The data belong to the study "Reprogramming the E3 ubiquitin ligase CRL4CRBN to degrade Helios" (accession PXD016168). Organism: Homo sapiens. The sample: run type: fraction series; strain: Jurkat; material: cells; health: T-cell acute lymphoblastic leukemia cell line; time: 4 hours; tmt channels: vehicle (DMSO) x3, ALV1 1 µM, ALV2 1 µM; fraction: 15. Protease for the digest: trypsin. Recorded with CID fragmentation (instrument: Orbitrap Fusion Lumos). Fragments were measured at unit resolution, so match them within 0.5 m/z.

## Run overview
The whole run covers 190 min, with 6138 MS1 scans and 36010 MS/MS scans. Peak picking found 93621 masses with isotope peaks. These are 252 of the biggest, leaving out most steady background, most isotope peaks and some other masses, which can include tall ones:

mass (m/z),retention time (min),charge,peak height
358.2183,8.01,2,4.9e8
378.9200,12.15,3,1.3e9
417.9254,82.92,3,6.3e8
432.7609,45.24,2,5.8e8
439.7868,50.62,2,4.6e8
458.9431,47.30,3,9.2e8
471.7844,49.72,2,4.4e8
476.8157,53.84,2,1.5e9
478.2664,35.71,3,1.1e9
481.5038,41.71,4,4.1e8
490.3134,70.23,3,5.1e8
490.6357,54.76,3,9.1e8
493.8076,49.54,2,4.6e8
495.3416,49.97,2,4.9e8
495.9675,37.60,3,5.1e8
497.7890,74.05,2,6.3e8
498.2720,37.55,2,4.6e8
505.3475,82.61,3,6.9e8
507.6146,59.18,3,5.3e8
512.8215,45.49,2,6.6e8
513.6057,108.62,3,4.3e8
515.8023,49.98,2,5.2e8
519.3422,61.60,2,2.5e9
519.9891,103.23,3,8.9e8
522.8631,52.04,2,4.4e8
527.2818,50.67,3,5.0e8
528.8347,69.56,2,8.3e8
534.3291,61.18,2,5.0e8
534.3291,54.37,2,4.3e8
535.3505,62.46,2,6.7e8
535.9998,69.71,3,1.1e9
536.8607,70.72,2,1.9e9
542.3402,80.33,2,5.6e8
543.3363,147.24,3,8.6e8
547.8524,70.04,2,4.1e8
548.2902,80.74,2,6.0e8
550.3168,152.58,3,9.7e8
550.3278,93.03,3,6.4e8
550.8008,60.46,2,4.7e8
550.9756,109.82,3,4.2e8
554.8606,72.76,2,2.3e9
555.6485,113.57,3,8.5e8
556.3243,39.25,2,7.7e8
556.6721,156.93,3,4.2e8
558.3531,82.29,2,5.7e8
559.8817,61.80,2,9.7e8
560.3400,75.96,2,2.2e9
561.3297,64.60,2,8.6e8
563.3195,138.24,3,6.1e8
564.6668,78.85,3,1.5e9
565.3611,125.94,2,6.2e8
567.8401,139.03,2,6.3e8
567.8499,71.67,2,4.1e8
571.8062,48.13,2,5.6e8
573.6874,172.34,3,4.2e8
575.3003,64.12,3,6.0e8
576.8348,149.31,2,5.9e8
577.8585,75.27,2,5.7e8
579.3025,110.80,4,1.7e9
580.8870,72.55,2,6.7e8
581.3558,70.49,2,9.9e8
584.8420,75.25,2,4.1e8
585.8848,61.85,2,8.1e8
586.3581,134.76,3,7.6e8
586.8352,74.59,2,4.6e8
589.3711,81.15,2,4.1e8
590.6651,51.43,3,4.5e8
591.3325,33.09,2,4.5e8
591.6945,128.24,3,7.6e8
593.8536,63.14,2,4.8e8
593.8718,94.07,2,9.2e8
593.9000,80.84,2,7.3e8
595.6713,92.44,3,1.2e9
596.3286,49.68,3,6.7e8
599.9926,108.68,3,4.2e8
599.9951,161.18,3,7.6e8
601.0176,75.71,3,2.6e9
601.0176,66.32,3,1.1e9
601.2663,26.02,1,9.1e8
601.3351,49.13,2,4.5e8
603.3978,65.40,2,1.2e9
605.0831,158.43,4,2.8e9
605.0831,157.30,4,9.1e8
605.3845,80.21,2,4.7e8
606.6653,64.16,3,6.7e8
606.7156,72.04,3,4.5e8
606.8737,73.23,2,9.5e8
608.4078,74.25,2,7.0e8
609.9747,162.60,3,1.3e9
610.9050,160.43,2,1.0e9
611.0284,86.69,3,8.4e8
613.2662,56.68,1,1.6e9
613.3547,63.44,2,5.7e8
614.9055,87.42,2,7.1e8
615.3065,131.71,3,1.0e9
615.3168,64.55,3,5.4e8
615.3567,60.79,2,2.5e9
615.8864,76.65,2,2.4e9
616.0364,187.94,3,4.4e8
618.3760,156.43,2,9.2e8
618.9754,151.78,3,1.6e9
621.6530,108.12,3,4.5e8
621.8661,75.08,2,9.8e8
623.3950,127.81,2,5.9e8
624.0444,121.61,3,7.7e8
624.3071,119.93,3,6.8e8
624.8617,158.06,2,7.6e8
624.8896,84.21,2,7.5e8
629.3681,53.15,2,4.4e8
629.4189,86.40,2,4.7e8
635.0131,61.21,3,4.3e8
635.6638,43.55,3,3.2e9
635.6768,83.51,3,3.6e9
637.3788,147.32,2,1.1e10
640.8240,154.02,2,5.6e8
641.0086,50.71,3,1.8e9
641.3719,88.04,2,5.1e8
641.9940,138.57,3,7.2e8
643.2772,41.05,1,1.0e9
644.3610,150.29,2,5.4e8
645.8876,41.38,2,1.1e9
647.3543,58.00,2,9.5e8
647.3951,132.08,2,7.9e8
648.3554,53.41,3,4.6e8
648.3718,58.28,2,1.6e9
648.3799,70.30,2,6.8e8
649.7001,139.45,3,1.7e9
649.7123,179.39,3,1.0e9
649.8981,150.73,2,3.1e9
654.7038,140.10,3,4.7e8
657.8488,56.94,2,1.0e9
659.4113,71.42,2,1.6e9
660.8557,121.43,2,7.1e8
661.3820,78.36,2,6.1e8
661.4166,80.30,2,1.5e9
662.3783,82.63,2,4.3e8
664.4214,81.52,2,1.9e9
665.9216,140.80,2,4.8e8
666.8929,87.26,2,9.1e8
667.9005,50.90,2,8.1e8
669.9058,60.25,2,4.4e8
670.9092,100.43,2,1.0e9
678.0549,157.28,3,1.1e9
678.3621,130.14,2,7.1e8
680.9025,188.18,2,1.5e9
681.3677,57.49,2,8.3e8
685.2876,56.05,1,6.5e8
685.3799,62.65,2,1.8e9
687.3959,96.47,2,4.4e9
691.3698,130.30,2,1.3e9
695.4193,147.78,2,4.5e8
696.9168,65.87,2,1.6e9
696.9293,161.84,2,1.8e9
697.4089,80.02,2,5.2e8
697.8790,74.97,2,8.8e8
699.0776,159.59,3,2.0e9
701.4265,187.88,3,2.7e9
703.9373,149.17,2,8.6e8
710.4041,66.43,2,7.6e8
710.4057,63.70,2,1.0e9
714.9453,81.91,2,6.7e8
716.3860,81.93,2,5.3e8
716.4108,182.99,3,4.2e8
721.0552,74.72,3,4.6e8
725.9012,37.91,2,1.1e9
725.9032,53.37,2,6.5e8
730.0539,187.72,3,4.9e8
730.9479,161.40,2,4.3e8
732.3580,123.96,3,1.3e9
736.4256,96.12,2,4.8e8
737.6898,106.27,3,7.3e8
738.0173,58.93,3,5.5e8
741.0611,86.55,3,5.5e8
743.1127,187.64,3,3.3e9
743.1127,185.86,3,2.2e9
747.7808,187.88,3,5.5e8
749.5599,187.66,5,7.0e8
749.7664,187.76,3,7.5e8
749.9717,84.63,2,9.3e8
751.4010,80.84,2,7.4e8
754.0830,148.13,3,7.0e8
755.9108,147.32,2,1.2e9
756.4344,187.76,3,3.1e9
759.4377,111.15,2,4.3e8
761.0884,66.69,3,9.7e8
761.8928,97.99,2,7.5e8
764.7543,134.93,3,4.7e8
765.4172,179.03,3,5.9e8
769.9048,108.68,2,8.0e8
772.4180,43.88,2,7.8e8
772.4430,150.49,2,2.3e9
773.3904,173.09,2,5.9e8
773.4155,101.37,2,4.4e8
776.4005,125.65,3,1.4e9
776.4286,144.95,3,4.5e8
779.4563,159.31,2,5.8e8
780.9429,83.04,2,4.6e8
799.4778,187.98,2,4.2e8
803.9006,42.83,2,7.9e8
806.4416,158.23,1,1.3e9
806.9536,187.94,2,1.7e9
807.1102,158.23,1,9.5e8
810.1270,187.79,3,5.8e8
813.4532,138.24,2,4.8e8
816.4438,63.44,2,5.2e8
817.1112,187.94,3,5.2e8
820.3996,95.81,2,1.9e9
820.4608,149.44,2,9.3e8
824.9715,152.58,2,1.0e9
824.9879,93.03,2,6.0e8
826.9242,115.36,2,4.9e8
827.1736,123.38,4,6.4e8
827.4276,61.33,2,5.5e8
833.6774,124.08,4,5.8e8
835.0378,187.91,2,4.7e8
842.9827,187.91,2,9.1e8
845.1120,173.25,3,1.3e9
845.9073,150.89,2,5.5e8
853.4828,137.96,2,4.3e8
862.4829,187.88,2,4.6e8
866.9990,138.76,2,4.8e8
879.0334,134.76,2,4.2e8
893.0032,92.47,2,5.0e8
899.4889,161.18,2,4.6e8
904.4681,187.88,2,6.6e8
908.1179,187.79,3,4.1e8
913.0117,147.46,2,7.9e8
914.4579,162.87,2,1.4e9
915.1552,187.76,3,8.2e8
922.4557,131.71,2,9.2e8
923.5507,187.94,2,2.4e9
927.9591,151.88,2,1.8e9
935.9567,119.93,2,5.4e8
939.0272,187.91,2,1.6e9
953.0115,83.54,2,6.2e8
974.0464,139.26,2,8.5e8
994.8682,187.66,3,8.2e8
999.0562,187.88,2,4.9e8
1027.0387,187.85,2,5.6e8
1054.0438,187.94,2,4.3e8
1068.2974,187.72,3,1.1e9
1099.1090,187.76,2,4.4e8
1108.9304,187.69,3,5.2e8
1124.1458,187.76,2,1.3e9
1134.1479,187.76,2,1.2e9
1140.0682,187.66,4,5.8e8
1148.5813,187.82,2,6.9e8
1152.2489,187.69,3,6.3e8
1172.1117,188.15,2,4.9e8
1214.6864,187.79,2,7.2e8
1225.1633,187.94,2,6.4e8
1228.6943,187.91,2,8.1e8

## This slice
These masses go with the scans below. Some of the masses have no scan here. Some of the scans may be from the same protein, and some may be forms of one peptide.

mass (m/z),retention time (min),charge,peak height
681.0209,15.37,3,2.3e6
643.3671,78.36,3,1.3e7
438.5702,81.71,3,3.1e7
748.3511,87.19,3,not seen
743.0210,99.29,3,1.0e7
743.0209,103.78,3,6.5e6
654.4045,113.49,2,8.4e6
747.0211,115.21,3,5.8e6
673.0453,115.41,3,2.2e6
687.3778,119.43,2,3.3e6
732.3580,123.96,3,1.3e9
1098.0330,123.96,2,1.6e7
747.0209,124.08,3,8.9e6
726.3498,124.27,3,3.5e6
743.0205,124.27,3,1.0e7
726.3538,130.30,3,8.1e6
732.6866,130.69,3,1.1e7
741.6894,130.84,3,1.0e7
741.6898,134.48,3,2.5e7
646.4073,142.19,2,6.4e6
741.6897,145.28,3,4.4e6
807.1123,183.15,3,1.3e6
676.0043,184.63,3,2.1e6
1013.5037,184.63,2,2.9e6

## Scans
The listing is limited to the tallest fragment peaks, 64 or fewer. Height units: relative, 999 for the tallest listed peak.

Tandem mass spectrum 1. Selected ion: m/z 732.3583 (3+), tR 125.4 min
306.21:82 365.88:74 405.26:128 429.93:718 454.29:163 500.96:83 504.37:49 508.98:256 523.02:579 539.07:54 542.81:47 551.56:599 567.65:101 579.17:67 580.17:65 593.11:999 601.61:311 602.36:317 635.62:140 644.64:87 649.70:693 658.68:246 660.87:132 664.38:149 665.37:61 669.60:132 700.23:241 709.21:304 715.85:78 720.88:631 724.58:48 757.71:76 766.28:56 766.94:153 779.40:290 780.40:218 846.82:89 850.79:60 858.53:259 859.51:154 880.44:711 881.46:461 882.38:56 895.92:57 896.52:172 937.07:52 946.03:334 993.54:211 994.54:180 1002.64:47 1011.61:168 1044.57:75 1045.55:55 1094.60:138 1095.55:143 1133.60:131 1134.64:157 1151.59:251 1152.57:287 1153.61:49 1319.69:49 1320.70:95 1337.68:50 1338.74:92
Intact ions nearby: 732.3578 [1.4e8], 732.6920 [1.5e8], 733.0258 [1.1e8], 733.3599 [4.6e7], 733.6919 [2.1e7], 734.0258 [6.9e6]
Peak identities: {"y2+": 306.21, "b4++": 365.88, "y3+": 405.26, "b5++": 429.93, "b2+": 454.29, "y4+": 504.37, "b6++": 523.02, "b7++": 551.56, "b8-H2O++": 593.11, "b8++": 601.61, "b9++": 658.68, "y5+": 664.38, "y5+ isotope": 665.37, "y11++": 669.60, "b10++": 709.21, "y12-H2O++": 724.58, "b11++": 766.28, "y6+": 779.40, "b12++": 846.82, "b5+": 858.53, "b5+ isotope": 859.51, "y7+": 880.44, "y7+ isotope": 881.46, "b13++": 895.92, "y8+": 993.54, "b6+": 1044.57, "b6+ isotope": 1045.55, "y9+": 1094.60, "y10-H2O+": 1133.60, "y10+": 1151.59, "y11-H2O+": 1319.69, "y11-NH3+": 1320.70, "y11+": 1337.68}
Likeliest peptide: (+229.16)-SHFEQWGTLTDC(+57.02)VVMR
How sure: very high
From: Heterogeneous nuclear ribonucleoprotein A1 (HNRNPA1, P09651) (or a close relative)

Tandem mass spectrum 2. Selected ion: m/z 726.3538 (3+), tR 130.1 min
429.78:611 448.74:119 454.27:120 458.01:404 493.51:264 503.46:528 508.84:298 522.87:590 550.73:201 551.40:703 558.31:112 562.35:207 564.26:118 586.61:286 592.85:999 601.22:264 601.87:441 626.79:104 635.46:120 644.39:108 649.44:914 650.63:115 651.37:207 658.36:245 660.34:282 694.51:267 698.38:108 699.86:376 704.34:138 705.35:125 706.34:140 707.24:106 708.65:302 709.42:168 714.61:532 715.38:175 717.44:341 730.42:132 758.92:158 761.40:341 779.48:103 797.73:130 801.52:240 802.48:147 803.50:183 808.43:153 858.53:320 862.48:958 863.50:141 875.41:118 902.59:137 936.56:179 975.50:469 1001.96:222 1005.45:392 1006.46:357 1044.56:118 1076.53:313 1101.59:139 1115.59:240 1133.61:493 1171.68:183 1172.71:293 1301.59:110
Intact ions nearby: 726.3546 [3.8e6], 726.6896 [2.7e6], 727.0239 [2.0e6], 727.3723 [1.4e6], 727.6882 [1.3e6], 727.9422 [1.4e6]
Peak identities: {"b5++": 429.78, "b2+": 454.27, "b6++": 522.87, "b7++": 551.40, "b8-H2O++": 592.85, "b8++": 601.87, "b9-H2O++": 649.44, "b9++": 658.36, "y11++": 660.34, "b10++": 699.86, "b4+": 730.42, "y6+": 779.48, "b5+": 858.53, "y7+": 862.48, "y7+ isotope": 863.50, "b14++": 936.56, "y8+": 975.50, "b15++": 1001.96, "b6+": 1044.56, "y9+": 1076.53, "b7+": 1101.59, "y10-H2O+": 1115.59, "y10+": 1133.61}
Likeliest peptide: (+229.16)-SHFEQWGTLT(-18.01)DC(+57.02)VVMR
How sure: low
Close rivals: (+229.16)-SHFEQWGTLTD(-18.01)C(+57.02)VVMR (very low)
The peaks do not settle the modification site.
From: Heterogeneous nuclear ribonucleoprotein A1 (HNRNPA1, P09651) (or a close relative)

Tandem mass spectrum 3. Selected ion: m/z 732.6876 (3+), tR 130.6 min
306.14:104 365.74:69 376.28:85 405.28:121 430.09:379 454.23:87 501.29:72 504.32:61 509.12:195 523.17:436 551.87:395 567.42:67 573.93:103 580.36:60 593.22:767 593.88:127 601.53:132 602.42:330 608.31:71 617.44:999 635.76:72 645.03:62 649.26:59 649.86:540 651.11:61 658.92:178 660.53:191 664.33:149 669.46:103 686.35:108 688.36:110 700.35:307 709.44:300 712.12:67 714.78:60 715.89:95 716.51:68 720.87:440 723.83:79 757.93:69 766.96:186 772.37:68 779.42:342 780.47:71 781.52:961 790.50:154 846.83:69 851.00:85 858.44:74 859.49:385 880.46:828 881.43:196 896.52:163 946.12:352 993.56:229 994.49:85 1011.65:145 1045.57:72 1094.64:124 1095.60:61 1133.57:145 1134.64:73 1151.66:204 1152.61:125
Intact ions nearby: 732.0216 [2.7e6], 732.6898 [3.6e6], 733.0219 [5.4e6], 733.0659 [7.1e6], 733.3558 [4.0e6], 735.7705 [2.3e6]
Relative to scan 1, the neutral mass is about 0.99 Da heavier. The peaks in common include scan 1's y4+, y5+, y6+, y7+, y8+, y9+, y10+ and y11++.
Peak identities: {"y2+": 306.14, "b4++": 365.74, "y3+": 405.28, "b2+": 454.23, "y4+": 504.32, "b6++": 523.17, "b7++": 551.87, "y10-H2O++": 567.42, "b3+": 601.53, "b8++": 602.42, "b9-H2O++": 649.86, "b9++": 658.92, "y11-H2O++": 660.53, "y5+": 664.33, "y11++": 669.46, "b10++": 709.44, "b11-H2O++": 757.93, "b11++": 766.96, "y6+": 779.42, "y6+ isotope": 780.47, "b12++": 846.83, "b5+": 859.49, "y7+": 880.46, "y7+ isotope": 881.43, "b13++": 896.52, "b14++": 946.12, "y8+": 993.56, "y8+ isotope": 994.49, "b15++": 1011.65, "b6+": 1045.57, "y9+": 1094.64, "y9+ isotope": 1095.60, "y10-H2O+": 1133.57, "y10-H2O+ isotope": 1134.64, "y10+": 1151.66, "y10+ isotope": 1152.61}
Likeliest peptide: (+229.16)-SHFEQ(+0.98)WGTLTDC(+57.02)VVMR
How sure: very high
From: Heterogeneous nuclear ribonucleoprotein A1 (HNRNPA1, P09651) (or a close relative)

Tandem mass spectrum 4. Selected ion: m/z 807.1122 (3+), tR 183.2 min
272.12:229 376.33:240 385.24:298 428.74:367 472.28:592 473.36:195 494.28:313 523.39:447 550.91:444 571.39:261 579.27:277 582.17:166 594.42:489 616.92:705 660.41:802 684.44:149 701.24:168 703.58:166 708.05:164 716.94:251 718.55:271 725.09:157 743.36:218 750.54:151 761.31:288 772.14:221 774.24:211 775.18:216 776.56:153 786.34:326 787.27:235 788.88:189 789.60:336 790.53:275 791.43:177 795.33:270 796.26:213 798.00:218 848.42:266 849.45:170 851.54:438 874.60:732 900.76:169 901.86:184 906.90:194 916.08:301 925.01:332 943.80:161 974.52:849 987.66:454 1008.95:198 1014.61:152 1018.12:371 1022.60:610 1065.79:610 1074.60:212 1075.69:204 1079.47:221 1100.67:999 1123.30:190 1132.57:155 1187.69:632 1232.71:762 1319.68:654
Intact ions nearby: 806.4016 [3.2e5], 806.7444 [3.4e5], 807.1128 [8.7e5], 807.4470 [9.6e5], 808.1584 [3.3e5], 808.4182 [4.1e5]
Peak identities: {"y2+": 272.12, "y3+": 385.24, "y4+": 472.28, "y4+ isotope": 473.36, "y5+": 571.39, "b10++": 594.42, "y11++": 616.92, "b5+ or y12++": 660.41, "y13-H2O++": 708.05, "y13++": 716.94, "y6+": 718.55, "b6-H2O+": 743.36, "b6+": 761.31, "y7+": 789.60, "b15++": 851.54, "b7+": 874.60, "b16-H2O++": 916.08, "b16++": 925.01, "b17++": 974.52, "b8+": 987.66, "b18++": 1018.12, "b19-H2O++": 1065.79, "b19++": 1074.60, "b9+": 1100.67, "b20++": 1123.30, "b10+": 1187.69, "y11+": 1232.71, "y12+": 1319.68}
Likeliest peptide: (+229.16)-QASSGTIILSPAM(+15.99)QAFVSLPR
How sure: very high
From: Nck-associated protein 1-like (NCKAP1L, P55160)

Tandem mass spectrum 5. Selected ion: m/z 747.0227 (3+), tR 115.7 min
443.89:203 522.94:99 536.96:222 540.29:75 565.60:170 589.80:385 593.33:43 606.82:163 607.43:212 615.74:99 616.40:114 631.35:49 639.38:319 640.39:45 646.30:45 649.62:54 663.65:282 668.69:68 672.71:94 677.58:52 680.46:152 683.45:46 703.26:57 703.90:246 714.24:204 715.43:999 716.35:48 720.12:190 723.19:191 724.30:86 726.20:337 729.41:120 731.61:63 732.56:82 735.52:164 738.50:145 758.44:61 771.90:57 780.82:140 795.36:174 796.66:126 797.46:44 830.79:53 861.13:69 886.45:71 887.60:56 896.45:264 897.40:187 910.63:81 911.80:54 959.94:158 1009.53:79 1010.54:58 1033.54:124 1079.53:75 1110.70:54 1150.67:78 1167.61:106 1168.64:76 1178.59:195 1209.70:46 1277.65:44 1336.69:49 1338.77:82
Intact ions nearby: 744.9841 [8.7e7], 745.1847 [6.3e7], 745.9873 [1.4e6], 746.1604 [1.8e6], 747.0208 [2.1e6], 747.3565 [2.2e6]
Peak identities: {"b5++": 443.89, "b6++": 536.96, "b7++": 565.60, "b8-H2O++": 606.82, "b8++": 615.74, "b9++": 672.71, "y11++": 677.58, "y5+": 680.46, "b10++": 723.19, "y12-H2O++": 732.56, "b4+": 758.44, "b11++": 780.82, "y6+": 795.36, "b5+": 886.45, "y7+": 896.45, "y7+ isotope": 897.40, "b14++": 959.94, "y8+": 1009.53, "y8+ isotope": 1010.54, "y9+": 1110.70, "y10+": 1167.61, "y10+ isotope": 1168.64, "y11-NH3+": 1336.69}
Likeliest peptide: (+229.16)-S(+27.99)HFEQWGTLTDC(+57.02)VVM(+15.99)R
How sure: high
From: Heterogeneous nuclear ribonucleoprotein A1 (HNRNPA1, P09651) (or a close relative)

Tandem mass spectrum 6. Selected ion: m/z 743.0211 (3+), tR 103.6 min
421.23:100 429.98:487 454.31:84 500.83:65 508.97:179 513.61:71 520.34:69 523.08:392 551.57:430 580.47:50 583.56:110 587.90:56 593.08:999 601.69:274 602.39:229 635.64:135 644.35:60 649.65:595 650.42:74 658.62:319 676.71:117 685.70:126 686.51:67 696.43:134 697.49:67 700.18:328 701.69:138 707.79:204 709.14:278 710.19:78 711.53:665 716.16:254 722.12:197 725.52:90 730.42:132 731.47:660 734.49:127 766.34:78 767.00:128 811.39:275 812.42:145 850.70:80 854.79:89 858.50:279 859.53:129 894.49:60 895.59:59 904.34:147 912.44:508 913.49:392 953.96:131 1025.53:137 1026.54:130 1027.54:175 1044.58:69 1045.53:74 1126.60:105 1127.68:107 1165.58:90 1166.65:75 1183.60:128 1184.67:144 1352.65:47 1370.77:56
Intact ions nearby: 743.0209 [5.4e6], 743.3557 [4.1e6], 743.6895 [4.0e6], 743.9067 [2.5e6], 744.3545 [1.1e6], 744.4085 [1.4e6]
Compared with scan 1, this peptide measures about 31.99 Da heavier. Recurring here: scan 1's b5+, b5++, b6+, b6++, b7++, b9++, b10++ and b11++. Moved by the same mass: that scan's y5+ to 696.43, y6+ to 811.39, y7+ to 912.44, y8+ to 1025.53, y9+ to 1126.60.
Peak identities: {"b5++": 429.98, "b2+": 454.31, "y8++": 513.61, "b6++": 523.08, "b7++": 551.57, "b9-H2O++": 649.65, "b9++": 658.62, "y11++": 685.70, "y5+": 696.43, "y5+ isotope": 697.49, "b10-H2O++": 700.18, "b10++": 709.14, "b4+": 730.42, "b11++": 766.34, "y6+": 811.39, "y6+ isotope": 812.42, "b5+": 858.50, "b5+ isotope": 859.53, "y7-H2O+": 894.49, "y7+": 912.44, "y8+": 1025.53, "b6+": 1044.58, "y9+": 1126.60, "y10+": 1183.60, "b8-H2O+": 1184.67, "y11-NH3+": 1352.65}
Likeliest peptide: (+229.16)-SHFEQWGTLTDC(+57.02)VVM(+31.99)R
How sure: high
From: Heterogeneous nuclear ribonucleoprotein A1 (HNRNPA1, P09651) (or a close relative)

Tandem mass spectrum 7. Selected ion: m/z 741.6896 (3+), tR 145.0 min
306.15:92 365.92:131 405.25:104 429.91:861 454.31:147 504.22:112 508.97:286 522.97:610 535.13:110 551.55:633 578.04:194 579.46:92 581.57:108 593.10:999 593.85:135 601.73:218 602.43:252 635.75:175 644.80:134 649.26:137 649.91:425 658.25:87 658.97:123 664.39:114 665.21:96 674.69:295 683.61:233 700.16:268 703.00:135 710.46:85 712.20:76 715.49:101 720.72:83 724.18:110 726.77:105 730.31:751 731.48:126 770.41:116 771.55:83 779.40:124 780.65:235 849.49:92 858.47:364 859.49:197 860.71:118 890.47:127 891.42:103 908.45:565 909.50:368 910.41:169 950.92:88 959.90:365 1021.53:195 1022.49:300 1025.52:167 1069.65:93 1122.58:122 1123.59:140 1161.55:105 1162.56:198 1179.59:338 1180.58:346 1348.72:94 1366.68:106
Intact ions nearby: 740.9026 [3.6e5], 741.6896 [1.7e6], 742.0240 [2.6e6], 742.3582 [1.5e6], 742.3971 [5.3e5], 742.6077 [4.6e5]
Compared with scan 5, the neutral mass is about 16.00 Da lighter. The peaks in common include that scan's b11++ and b14++. Moved by the same mass: that scan's y5+ to 664.39, y6+ to 779.40.
Peak identities: {"y2+": 306.15, "b4++": 365.92, "y3+": 405.25, "b5++": 429.91, "b2+": 454.31, "y4+": 504.22, "b6++": 522.97, "b7++": 551.55, "b8++": 601.73, "b9++": 658.25, "y5+": 664.39, "y11++": 683.61, "b4-H2O+": 712.20, "b4+": 730.31, "b4+ isotope": 731.48, "y6+": 779.40, "b11++": 780.65, "b5+": 858.47, "b5+ isotope": 859.49, "y7-H2O+": 890.47, "y7+": 908.45, "y7+ isotope": 909.50, "b14++": 959.90, "y8+": 1021.53, "y9+": 1122.58, "y10-H2O+": 1161.55, "y10-NH3+": 1162.56, "y10+": 1179.59}
Likeliest peptide: (+229.16)-SHFEQWGTLT(+27.99)DC(+57.02)VVMR
How sure: high
From: Heterogeneous nuclear ribonucleoprotein A1 (HNRNPA1, P09651) (or a close relative)

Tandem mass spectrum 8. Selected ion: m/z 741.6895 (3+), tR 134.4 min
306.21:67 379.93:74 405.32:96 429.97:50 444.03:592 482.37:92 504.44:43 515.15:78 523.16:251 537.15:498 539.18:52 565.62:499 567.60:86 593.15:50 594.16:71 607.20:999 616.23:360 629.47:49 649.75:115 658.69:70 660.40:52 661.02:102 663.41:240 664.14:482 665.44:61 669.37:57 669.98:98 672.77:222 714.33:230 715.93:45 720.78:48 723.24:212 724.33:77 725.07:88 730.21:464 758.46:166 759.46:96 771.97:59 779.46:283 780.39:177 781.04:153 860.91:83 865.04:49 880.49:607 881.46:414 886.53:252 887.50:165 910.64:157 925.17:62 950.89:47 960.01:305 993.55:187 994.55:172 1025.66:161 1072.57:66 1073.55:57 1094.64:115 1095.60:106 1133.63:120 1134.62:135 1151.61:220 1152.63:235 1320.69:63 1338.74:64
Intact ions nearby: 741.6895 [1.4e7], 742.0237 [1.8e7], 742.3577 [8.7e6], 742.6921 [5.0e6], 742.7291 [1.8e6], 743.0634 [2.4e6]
The same precursor as scan 7, but 11 min earlier. A modification may sit on another residue here, which would move the fragments between the two sites. The peaks in common include that scan's y2+, y3+, y4+ and y6+.
Peak identities: {"y2+": 306.21, "b4++": 379.93, "y3+": 405.32, "b5++": 444.03, "b2+": 482.37, "y4+": 504.44, "b6++": 537.15, "b7++": 565.62, "b8++": 616.23, "b3+": 629.47, "y11-H2O++": 660.40, "b9-H2O++": 663.41, "y11++": 669.37, "b9++": 672.77, "b10++": 723.24, "b4+": 758.46, "b4+ isotope": 759.46, "y6+": 779.46, "y7+": 880.49, "y7+ isotope": 881.46, "b5+": 886.53, "b5+ isotope": 887.50, "y8+": 993.55, "b6+": 1072.57, "y9+": 1094.64, "y10-H2O+": 1133.63, "y10-NH3+": 1134.62, "y10+": 1151.61, "y11-NH3+": 1320.69}
Likeliest peptide: (+229.16)-S(+27.99)HFEQWGTLTDC(+57.02)VVMR
How sure: high
From: Heterogeneous nuclear ribonucleoprotein A1 (HNRNPA1, P09651) (or a close relative)

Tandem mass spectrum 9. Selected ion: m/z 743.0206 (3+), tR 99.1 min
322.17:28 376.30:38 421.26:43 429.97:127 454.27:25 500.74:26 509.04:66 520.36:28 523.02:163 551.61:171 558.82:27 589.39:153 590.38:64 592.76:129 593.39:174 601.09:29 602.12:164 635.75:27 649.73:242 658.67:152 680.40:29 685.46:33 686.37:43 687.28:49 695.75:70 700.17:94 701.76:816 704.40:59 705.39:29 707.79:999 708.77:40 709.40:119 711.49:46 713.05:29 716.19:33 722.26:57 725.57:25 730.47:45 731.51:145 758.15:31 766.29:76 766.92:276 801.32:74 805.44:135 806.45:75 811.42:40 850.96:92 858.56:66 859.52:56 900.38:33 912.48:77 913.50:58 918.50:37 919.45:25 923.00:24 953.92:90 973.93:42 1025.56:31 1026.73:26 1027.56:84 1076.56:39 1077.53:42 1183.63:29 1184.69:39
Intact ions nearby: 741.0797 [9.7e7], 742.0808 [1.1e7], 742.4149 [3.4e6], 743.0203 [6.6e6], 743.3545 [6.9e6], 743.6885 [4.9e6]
Same precursor as scan 6, but 5 min earlier. Shared peaks include that scan's b6++, b7++, b9++, y6+, y7+, y8+, y10+ and y11++.
Peak identities: {"b5++": 429.97, "b2+": 454.27, "b6++": 523.02, "b7++": 551.61, "y10++ or b8-H2O++": 592.76, "b8++": 602.12, "b9-H2O++ or b9-NH3++": 649.73, "b9++": 658.67, "y11++": 685.46, "b4+": 730.47, "y6+": 811.42, "b5+": 858.56, "y7+": 912.48, "y8+": 1025.56, "y10+": 1183.63}
Likeliest peptide: (+229.16)-SHFEQWGTLTDC(+57.02)VVM(+31.99)R
How sure: high
From: Heterogeneous nuclear ribonucleoprotein A1 (HNRNPA1, P09651) (or a close relative)

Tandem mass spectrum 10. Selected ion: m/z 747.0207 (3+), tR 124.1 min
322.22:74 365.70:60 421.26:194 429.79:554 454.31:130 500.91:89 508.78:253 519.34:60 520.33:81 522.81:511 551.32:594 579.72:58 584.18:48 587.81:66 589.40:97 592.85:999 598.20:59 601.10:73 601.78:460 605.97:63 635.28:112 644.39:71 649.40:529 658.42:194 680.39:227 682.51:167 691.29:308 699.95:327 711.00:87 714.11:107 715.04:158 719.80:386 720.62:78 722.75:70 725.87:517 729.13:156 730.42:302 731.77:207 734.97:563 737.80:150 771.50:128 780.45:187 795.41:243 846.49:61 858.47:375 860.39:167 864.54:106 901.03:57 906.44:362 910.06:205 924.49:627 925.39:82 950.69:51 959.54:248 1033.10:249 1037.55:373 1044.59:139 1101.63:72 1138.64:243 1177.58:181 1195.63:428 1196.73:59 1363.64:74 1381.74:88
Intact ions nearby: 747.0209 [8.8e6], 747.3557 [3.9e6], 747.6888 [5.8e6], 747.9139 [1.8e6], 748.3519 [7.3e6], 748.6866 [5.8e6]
Same precursor as scan 5, but 8 min later. A modification may sit on another residue here, which would move the fragments between the two sites. Recurring here: that scan's b11++, b14++, y5+ and y6+.
Peak identities: {"y2+": 322.22, "b4++": 365.70, "y3+": 421.26, "b5++": 429.79, "b2+": 454.31, "y8++": 519.34, "y4+": 520.33, "b6++": 522.81, "b7++": 551.32, "y10-H2O++": 589.40, "b8-H2O++": 592.85, "y10++": 598.20, "b8++": 601.78, "b9-H2O++": 649.40, "b9++": 658.42, "y5+": 680.39, "y11-H2O++": 682.51, "y11++": 691.29, "b10-H2O++": 714.11, "b4+": 730.42, "b11-H2O++": 771.50, "b11++": 780.45, "y6+": 795.41, "b5+": 858.47, "b12++": 860.39, "b13-H2O++": 901.03, "y7-H2O+": 906.44, "b13++": 910.06, "y7+": 924.49, "y7+ isotope": 925.39, "b14-H2O++": 950.69, "b14++": 959.54, "b15++": 1033.10, "y8+": 1037.55, "b6+": 1044.59, "b7+": 1101.63, "y9+": 1138.64, "y10-H2O+": 1177.58, "y10+": 1195.63, "y10+ isotope": 1196.73, "y11-H2O+": 1363.64, "y11+": 1381.74}
Likeliest peptide: (+229.16)-SHFEQWGTLT(+27.99)DC(+57.02)VVM(+15.99)R
How sure: high
From: Heterogeneous nuclear ribonucleoprotein A1 (HNRNPA1, P09651) (or a close relative)

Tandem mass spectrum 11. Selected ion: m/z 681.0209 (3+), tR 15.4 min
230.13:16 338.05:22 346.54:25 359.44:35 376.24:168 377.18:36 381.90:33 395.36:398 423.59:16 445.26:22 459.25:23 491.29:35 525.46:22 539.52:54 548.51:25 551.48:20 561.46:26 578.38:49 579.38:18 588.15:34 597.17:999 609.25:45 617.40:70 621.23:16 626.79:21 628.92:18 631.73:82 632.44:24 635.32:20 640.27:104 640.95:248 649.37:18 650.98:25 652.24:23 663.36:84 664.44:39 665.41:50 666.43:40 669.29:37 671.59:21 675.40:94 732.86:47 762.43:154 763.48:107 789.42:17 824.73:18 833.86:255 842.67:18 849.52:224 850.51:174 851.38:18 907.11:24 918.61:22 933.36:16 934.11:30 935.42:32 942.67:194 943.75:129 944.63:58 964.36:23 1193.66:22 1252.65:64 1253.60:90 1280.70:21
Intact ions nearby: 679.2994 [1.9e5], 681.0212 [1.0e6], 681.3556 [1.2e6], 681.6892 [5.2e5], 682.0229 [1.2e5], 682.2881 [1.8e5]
Peak identities: {"y1+": 376.24, "y1+ isotope": 377.18, "y5++": 381.90, "b3++": 395.36, "y2+": 491.29, "b6++": 539.52, "y3+": 578.38, "y3+ isotope": 579.38, "b7++": 597.17, "y10++": 626.79, "b8-H2O++ or b8-NH3++": 631.73, "b8++": 640.27, "y4+": 665.41, "y5+": 762.43, "b12++": 833.86, "y6+": 849.52, "y10+": 1252.65}
Likeliest peptide: (+229.16)-K(+229.16)SDGAC(+57.02)DSPSSDK(+229.16)
How sure: very high
From: Tyrosine-protein kinase BAZ1B (BAZ1B, Q9UIG0)

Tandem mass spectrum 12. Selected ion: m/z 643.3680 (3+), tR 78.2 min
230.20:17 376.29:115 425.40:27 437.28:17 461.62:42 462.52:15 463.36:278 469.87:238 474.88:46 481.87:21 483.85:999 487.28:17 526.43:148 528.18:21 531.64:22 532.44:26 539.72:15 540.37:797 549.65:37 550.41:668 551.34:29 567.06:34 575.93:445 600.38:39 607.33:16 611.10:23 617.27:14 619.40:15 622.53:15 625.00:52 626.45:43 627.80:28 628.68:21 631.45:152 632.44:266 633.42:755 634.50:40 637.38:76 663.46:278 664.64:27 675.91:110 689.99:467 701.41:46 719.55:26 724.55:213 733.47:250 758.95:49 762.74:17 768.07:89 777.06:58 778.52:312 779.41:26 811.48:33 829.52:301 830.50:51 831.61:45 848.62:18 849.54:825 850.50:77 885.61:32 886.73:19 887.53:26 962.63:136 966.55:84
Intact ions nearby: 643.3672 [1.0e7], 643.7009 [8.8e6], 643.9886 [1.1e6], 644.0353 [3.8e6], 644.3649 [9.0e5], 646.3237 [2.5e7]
Peak identities: {"y1+": 376.29, "y6++": 425.40, "y2+": 463.36, "y7++": 481.87, "b6++": 483.85, "b2+": 487.28, "b7++": 540.37, "y3+": 550.41, "y3+ isotope": 551.34, "b8++": 575.93, "b3+": 600.38, "b9++": 633.42, "y4+": 663.46, "y4+ isotope": 664.64, "b10++": 689.99, "b4+": 701.41, "b11-H2O++": 724.55, "b11++": 733.47, "b12-H2O++": 768.07, "y5+": 778.52, "y5+ isotope": 779.41, "b5-H2O+": 811.48, "b5+": 829.52, "b5+ isotope": 830.50, "y6+": 849.54, "y6+ isotope": 850.50, "y7+": 962.63, "b6+": 966.55}
Likeliest peptide: (+229.16)-EQITQHIADLSSK(+229.16)
How sure: very high
From: DNA ligase 3 (LIG3, P49916)

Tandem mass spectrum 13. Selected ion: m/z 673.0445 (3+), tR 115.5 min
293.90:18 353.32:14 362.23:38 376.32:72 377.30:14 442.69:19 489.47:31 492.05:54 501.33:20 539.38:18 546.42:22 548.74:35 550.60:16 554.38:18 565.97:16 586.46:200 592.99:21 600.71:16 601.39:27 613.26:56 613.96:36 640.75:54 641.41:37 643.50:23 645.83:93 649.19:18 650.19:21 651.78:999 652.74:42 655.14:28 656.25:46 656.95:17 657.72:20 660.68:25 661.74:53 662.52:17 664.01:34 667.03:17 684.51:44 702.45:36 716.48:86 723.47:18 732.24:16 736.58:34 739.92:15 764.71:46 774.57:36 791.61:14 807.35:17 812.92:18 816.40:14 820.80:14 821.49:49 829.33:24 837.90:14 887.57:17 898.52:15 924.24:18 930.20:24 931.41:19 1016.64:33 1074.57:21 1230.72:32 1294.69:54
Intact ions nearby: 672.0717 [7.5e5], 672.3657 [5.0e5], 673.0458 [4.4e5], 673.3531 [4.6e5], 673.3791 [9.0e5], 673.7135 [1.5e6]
Peak identities: {"y4++": 362.23, "y1+": 376.32, "y1+ isotope": 377.30, "y2+": 489.47, "y3+": 586.46, "b10++": 716.48, "y10-H2O++": 736.58, "b5+": 774.57, "b6+": 887.57, "b7+": 1016.64, "b9+": 1294.69}
Likeliest peptide: (+229.16)-LGQM(+15.99)VLEYDHPLK(+229.16)
How sure: very high
From: Nck-associated protein 1-like (NCKAP1L, P55160)

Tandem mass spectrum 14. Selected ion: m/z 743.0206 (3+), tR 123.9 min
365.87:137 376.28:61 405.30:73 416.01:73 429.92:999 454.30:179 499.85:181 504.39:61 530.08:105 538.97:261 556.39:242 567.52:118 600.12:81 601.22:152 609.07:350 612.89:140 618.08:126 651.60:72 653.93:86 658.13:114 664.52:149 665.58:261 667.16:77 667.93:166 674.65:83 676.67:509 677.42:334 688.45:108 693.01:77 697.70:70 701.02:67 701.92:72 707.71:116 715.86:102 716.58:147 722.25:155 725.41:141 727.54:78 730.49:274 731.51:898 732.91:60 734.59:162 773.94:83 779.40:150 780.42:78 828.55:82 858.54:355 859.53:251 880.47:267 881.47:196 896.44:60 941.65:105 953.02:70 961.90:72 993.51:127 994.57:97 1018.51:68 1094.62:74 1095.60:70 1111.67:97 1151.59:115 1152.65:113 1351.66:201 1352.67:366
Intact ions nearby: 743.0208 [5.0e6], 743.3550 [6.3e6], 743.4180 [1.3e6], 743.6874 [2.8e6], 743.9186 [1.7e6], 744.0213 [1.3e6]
The same precursor as scan 9, but 25 min later. A modification may sit on another residue here, which would move the fragments between the two sites. Recurring here: scan 9's b2+, b4+, b5+ and b5++.
Peak identities: {"b4++": 365.87, "y3+": 405.30, "b5++": 429.92, "b2+": 454.30, "y4+": 504.39, "b6++ or y9-H2O++": 538.97, "b7++ or y10-H2O++": 567.52, "b8-H2O++": 609.07, "b8++": 618.08, "y5+": 664.52, "b9-H2O++": 665.58, "b9++": 674.65, "b10-H2O++": 715.86, "b4+": 730.49, "y6+": 779.40, "y6+ isotope": 780.42, "b5+": 858.54, "b5+ isotope": 859.53, "y7+": 880.47, "y8+": 993.51, "y8+ isotope": 994.57, "y9+": 1094.62, "y10+": 1151.59, "y11-H2O+": 1351.66, "y11-NH3+": 1352.67}
Likeliest peptide: (+229.16)-SHFEQW(+31.99)GTLTDC(+57.02)VVMR
How sure: high
From: Heterogeneous nuclear ribonucleoprotein A1 (HNRNPA1, P09651) (or a close relative)

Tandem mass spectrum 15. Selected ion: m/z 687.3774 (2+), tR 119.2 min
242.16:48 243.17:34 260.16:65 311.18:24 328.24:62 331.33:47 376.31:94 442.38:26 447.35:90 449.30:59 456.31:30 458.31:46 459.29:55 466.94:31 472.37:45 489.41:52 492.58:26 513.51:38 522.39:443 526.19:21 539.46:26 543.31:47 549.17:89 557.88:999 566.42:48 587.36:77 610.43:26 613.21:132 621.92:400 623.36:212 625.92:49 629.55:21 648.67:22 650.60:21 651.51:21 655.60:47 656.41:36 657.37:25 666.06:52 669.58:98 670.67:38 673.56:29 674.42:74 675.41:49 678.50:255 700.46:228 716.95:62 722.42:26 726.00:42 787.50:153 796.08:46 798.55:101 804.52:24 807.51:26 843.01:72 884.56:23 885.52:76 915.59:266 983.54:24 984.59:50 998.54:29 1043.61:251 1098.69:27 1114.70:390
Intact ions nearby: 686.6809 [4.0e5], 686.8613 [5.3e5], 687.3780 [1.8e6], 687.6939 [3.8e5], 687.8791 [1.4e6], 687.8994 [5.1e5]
Peak identities: {"y2-H2O+": 242.16, "y2+": 260.16, "y3+": 331.33, "y4-NH3+": 442.38, "y4+": 459.29, "b2+": 472.37, "y6+": 674.42, "precursor-H2O++": 678.50, "b4+": 700.46, "y7+ or b5+": 787.50, "y8-H2O+": 884.56, "y8-NH3+": 885.52, "b6+": 915.59, "b7+": 1043.61, "b8+": 1114.70}
Likeliest peptide: (+229.16)-IEDLSQQAQL
How sure: very high
From: Nascent polypeptide-associated complex subunit alpha (NACA, Q13765)

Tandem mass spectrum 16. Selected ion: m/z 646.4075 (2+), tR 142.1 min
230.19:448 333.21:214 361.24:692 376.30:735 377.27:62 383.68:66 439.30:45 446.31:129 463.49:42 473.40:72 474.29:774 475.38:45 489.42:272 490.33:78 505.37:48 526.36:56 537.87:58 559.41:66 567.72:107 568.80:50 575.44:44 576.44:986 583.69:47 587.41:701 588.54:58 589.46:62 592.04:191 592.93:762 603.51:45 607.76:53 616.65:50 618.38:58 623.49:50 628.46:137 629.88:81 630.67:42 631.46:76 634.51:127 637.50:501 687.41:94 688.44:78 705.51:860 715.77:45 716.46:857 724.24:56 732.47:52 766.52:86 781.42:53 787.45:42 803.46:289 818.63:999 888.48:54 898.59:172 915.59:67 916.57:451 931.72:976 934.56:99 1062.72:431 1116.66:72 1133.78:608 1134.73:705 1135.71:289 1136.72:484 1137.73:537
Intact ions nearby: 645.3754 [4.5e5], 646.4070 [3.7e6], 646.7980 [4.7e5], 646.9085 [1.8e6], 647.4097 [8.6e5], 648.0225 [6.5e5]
Peak identities: {"a1+": 333.21, "b1+": 361.24, "y1+": 376.30, "y1+ isotope": 377.27, "a2+": 446.31, "b2+": 474.29, "b2+ isotope": 475.38, "y2+": 489.42, "y2+ isotope": 490.33, "y3+": 576.44, "b3+": 587.41, "b3+ isotope": 588.54, "precursor-H2O++": 637.50, "y4-H2O+": 687.41, "y4+": 705.51, "b4+": 716.46, "b5+": 803.46, "y5+": 818.63, "b6-H2O+": 898.59, "b6+": 916.57, "y6+": 931.72}
Likeliest peptide: (+229.16)-MLLESLK(+229.16)
How sure: very high
From: F-box only protein 30 (FBXO30, Q8TB52)

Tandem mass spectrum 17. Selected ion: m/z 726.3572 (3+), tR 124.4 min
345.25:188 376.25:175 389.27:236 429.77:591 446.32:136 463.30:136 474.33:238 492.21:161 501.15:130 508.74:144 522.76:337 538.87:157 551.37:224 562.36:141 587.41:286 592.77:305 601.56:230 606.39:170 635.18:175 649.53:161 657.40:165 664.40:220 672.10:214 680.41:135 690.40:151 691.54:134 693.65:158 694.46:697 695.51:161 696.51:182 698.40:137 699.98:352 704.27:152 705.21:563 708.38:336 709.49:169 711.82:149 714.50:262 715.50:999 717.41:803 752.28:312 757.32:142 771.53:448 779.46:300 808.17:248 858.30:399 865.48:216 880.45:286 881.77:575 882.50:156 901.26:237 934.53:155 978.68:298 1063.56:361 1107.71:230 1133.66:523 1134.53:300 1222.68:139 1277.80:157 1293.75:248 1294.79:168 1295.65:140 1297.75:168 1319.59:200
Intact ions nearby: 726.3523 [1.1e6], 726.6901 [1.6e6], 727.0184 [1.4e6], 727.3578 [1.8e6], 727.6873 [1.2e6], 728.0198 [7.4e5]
Compared with scan 1, this peptide measures about 18.00 Da lighter. The peaks in common include scan 1's b5+, b5++, b6++, b7++, y5+, y6+ and y7+. Moved by the same mass, divided by the ion's charge: scan 1's b8++ to 592.77, b9++ to 649.53, b10++ to 699.98, b11++ to 757.32, y10+ to 1133.66.
Peak identities: {"b5++": 429.77, "b6++": 522.76, "y9++": 538.87, "b7++": 551.37, "b8++": 592.77, "b3+": 601.56, "b9++": 649.53, "y5+": 664.40, "b10++": 699.98, "b11++": 757.32, "y6+": 779.46, "b5+": 858.30, "y7+": 880.45, "y10+": 1133.66, "y10+ isotope": 1134.53, "b9+": 1297.75, "y11+": 1319.59}
Likeliest peptide: (+229.16)-SHFEQWGT(-18.01)LTDC(+57.02)VVMR
How sure: high
From: Heterogeneous nuclear ribonucleoprotein A1 (HNRNPA1, P09651) (or a close relative)

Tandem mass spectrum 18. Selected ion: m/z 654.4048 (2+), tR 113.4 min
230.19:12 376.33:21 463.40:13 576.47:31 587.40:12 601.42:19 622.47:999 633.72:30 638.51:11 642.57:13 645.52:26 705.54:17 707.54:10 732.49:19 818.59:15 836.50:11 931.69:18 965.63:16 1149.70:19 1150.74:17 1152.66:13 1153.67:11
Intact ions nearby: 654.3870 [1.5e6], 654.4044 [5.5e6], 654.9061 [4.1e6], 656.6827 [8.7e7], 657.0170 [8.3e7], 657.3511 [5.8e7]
Relative to scan 16, the neutral mass is about 15.99 Da heavier. Recurring here: that scan's y1+ and y3+. Moved by the same mass: that scan's b4+ to 732.49.
Peak identities: {"y1+": 376.33, "y3+": 576.47, "precursor-H2O++": 645.52, "b4+": 732.49}
Likeliest peptide: (+229.16)-M(+15.99)LLESLK(+229.16)
How sure: low
Close rivals: (+229.16)-LLM(+15.99)ESIK(+229.16) (very low)
Another sequence also explains some of the peaks.
From: F-box only protein 30 (FBXO30, Q8TB52), if the peptide is right

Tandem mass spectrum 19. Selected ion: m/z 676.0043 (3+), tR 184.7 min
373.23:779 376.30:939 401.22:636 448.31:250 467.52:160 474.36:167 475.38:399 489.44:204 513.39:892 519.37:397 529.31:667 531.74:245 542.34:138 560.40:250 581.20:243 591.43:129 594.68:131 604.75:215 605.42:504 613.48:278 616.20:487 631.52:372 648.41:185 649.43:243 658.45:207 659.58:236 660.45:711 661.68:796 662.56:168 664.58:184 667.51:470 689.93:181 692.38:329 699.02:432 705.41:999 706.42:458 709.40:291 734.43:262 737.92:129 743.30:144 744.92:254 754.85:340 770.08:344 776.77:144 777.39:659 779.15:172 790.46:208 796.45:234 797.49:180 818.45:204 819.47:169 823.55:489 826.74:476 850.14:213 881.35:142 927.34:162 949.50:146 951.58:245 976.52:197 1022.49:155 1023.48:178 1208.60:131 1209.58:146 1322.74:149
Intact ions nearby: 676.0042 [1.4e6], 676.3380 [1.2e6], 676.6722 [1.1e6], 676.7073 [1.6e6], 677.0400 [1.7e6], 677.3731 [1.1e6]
Peak identities: {"y3+": 448.31, "y4+": 519.37, "b11++": 604.75, "y9++": 616.20, "y10++": 659.58, "b12++": 661.68, "y5+": 705.41, "y5+ isotope": 706.42, "b7+": 709.40, "b13++": 754.85, "b8+": 796.45, "y6+": 818.45, "b10+": 1022.49, "b11+": 1208.60}
Likeliest peptide: NPAAQQVSPEWIWAC(+57.02)IR
How sure: high
From: DNA ligase 3 (LIG3, P49916)

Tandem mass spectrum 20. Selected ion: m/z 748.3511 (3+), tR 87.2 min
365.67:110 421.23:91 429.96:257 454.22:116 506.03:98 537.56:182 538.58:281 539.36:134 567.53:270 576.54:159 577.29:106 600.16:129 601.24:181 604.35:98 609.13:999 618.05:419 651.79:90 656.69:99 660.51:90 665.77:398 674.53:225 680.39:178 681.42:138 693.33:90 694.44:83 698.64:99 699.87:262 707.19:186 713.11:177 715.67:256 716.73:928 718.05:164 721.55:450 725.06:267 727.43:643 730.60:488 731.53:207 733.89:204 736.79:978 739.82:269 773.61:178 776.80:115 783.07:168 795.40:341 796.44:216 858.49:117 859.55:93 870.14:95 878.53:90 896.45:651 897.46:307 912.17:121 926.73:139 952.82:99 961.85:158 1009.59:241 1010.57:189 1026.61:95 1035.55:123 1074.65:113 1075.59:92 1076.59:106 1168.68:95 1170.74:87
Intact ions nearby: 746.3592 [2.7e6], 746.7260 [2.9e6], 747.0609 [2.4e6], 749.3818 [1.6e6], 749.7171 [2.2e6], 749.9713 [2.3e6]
Compared with scan 6, the neutral mass is about 15.99 Da heavier. The peaks in common include scan 6's b2+, b4+, b5+ and b5++. Shifted by that mass, divided by the ion's charge: that scan's y11++ to 693.33.
Peak identities: {"y3+": 421.23, "b5++": 429.96, "b2+": 454.22, "b7++": 567.53, "b3+": 601.24, "b8-H2O++": 609.13, "b8++": 618.05, "b9++": 674.53, "y5+": 680.39, "y11++": 693.33, "b10++": 725.06, "b4+": 730.60, "b4+ isotope": 731.53, "y6+": 795.40, "y6+ isotope": 796.44, "b5+": 858.49, "y7+": 896.45, "y7+ isotope": 897.46, "b13++": 912.17, "b14++": 961.85, "y8+": 1009.59, "y8+ isotope": 1010.57, "b6+": 1076.59}
Likeliest peptide: (+229.16)-SHFEQW(+31.99)GTLTDC(+57.02)VVM(+15.99)R
How sure: high
From: Heterogeneous nuclear ribonucleoprotein A1 (HNRNPA1, P09651) (or a close relative)

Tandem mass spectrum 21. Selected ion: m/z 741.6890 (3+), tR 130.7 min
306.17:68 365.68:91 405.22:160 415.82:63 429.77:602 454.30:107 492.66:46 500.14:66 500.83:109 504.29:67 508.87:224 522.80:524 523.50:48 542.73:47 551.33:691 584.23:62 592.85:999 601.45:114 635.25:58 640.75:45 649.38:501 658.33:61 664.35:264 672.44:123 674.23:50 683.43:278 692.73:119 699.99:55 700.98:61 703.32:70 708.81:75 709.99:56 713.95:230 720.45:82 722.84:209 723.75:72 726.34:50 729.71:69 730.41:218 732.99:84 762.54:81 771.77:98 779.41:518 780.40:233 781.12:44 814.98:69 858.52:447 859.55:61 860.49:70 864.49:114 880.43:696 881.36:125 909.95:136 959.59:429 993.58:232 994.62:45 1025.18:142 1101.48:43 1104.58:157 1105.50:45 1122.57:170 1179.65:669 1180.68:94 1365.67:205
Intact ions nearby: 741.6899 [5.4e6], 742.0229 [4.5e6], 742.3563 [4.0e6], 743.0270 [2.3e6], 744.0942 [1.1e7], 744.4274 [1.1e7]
Same precursor as scan 8, but 4 min earlier. A modification may sit on another residue here, which would move the fragments between the two sites. Recurring here: scan 8's b9++, b10++, y2+, y3+, y4+, y6+, y7+ and y8+.
Peak identities: {"y2+": 306.17, "b4++": 365.68, "y3+": 405.22, "b5++": 429.77, "b2+": 454.30, "y4+": 504.29, "b6++": 522.80, "b7++": 551.33, "b3+": 601.45, "y5+": 664.35, "b9++": 672.44, "y11++": 683.43, "b10-H2O++": 713.95, "b10++": 722.84, "b4+": 730.41, "y6+": 779.41, "b5+": 858.52, "b5+ isotope": 859.55, "b12++": 860.49, "y7+": 880.43, "y7+ isotope": 881.36, "b13++": 909.95, "b14++": 959.59, "y8+": 993.58, "y8+ isotope": 994.62, "b15++": 1025.18, "b7+": 1101.48, "y9-H2O+": 1104.58, "y9+": 1122.57, "y10+": 1179.65, "y10+ isotope": 1180.68, "y11+": 1365.67}
Likeliest peptide: (+229.16)-SHFEQWGT(+27.99)LTDC(+57.02)VVMR
How sure: high
From: Heterogeneous nuclear ribonucleoprotein A1 (HNRNPA1, P09651) (or a close relative)

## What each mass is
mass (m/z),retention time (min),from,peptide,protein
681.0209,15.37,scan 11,(+229.16)-K(+229.16)SDGAC(+57.02)DSPSSDK(+229.16),BAZ1B
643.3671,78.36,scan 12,(+229.16)-EQITQHIADLSSK(+229.16),LIG3
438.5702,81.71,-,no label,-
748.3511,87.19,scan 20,(+229.16)-SHFEQW(+31.99)GTLTDC(+57.02)VVM(+15.99)R,HNRNPA1 (or a close relative)
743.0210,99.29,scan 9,(+229.16)-SHFEQWGTLTDC(+57.02)VVM(+31.99)R,HNRNPA1 (or a close relative)
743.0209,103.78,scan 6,(+229.16)-SHFEQWGTLTDC(+57.02)VVM(+31.99)R,HNRNPA1 (or a close relative)
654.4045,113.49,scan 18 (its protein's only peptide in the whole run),(+229.16)-M(+15.99)LLESLK(+229.16) (uncertain),"FBXO30, if the peptide is right (rests on one peptide)"
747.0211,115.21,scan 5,(+229.16)-S(+27.99)HFEQWGTLTDC(+57.02)VVM(+15.99)R,HNRNPA1 (or a close relative)
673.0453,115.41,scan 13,(+229.16)-LGQM(+15.99)VLEYDHPLK(+229.16),NCKAP1L
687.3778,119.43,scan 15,(+229.16)-IEDLSQQAQL,NACA
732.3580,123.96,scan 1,(+229.16)-SHFEQWGTLTDC(+57.02)VVMR,HNRNPA1 (or a close relative)
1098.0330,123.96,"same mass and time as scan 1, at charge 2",(+229.16)-SHFEQWGTLTDC(+57.02)VVMR,HNRNPA1 (or a close relative)
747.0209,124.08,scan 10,(+229.16)-SHFEQWGTLT(+27.99)DC(+57.02)VVM(+15.99)R,HNRNPA1 (or a close relative)
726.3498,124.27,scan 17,(+229.16)-SHFEQWGT(-18.01)LTDC(+57.02)VVMR,HNRNPA1 (or a close relative)
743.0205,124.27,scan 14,(+229.16)-SHFEQW(+31.99)GTLTDC(+57.02)VVMR,HNRNPA1 (or a close relative)
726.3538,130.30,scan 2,(+229.16)-SHFEQWGTLT(-18.01)DC(+57.02)VVMR (site uncertain),HNRNPA1 (or a close relative)
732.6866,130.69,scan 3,(+229.16)-SHFEQ(+0.98)WGTLTDC(+57.02)VVMR,HNRNPA1 (or a close relative)
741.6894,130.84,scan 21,(+229.16)-SHFEQWGT(+27.99)LTDC(+57.02)VVMR,HNRNPA1 (or a close relative)
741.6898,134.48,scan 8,(+229.16)-S(+27.99)HFEQWGTLTDC(+57.02)VVMR,HNRNPA1 (or a close relative)
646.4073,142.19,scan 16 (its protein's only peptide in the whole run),(+229.16)-MLLESLK(+229.16),FBXO30 (rests on one peptide)
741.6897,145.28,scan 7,(+229.16)-SHFEQWGTLT(+27.99)DC(+57.02)VVMR,HNRNPA1 (or a close relative)
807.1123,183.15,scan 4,(+229.16)-QASSGTIILSPAM(+15.99)QAFVSLPR,NCKAP1L
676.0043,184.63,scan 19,NPAAQQVSPEWIWAC(+57.02)IR,LIG3
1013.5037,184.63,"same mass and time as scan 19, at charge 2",NPAAQQVSPEWIWAC(+57.02)IR,LIG3

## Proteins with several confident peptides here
- Scans 4 and 13: 2 peptides of Nck-associated protein 1-like (NCKAP1L, P55160). These scans cover residues 176-188 and 800-820 of its 1127 residues.
- Scans 12 and 19: 2 peptides of DNA ligase 3 (LIG3, P49916). These scans cover residues 175-187 and 985-1001 of its 1009 residues.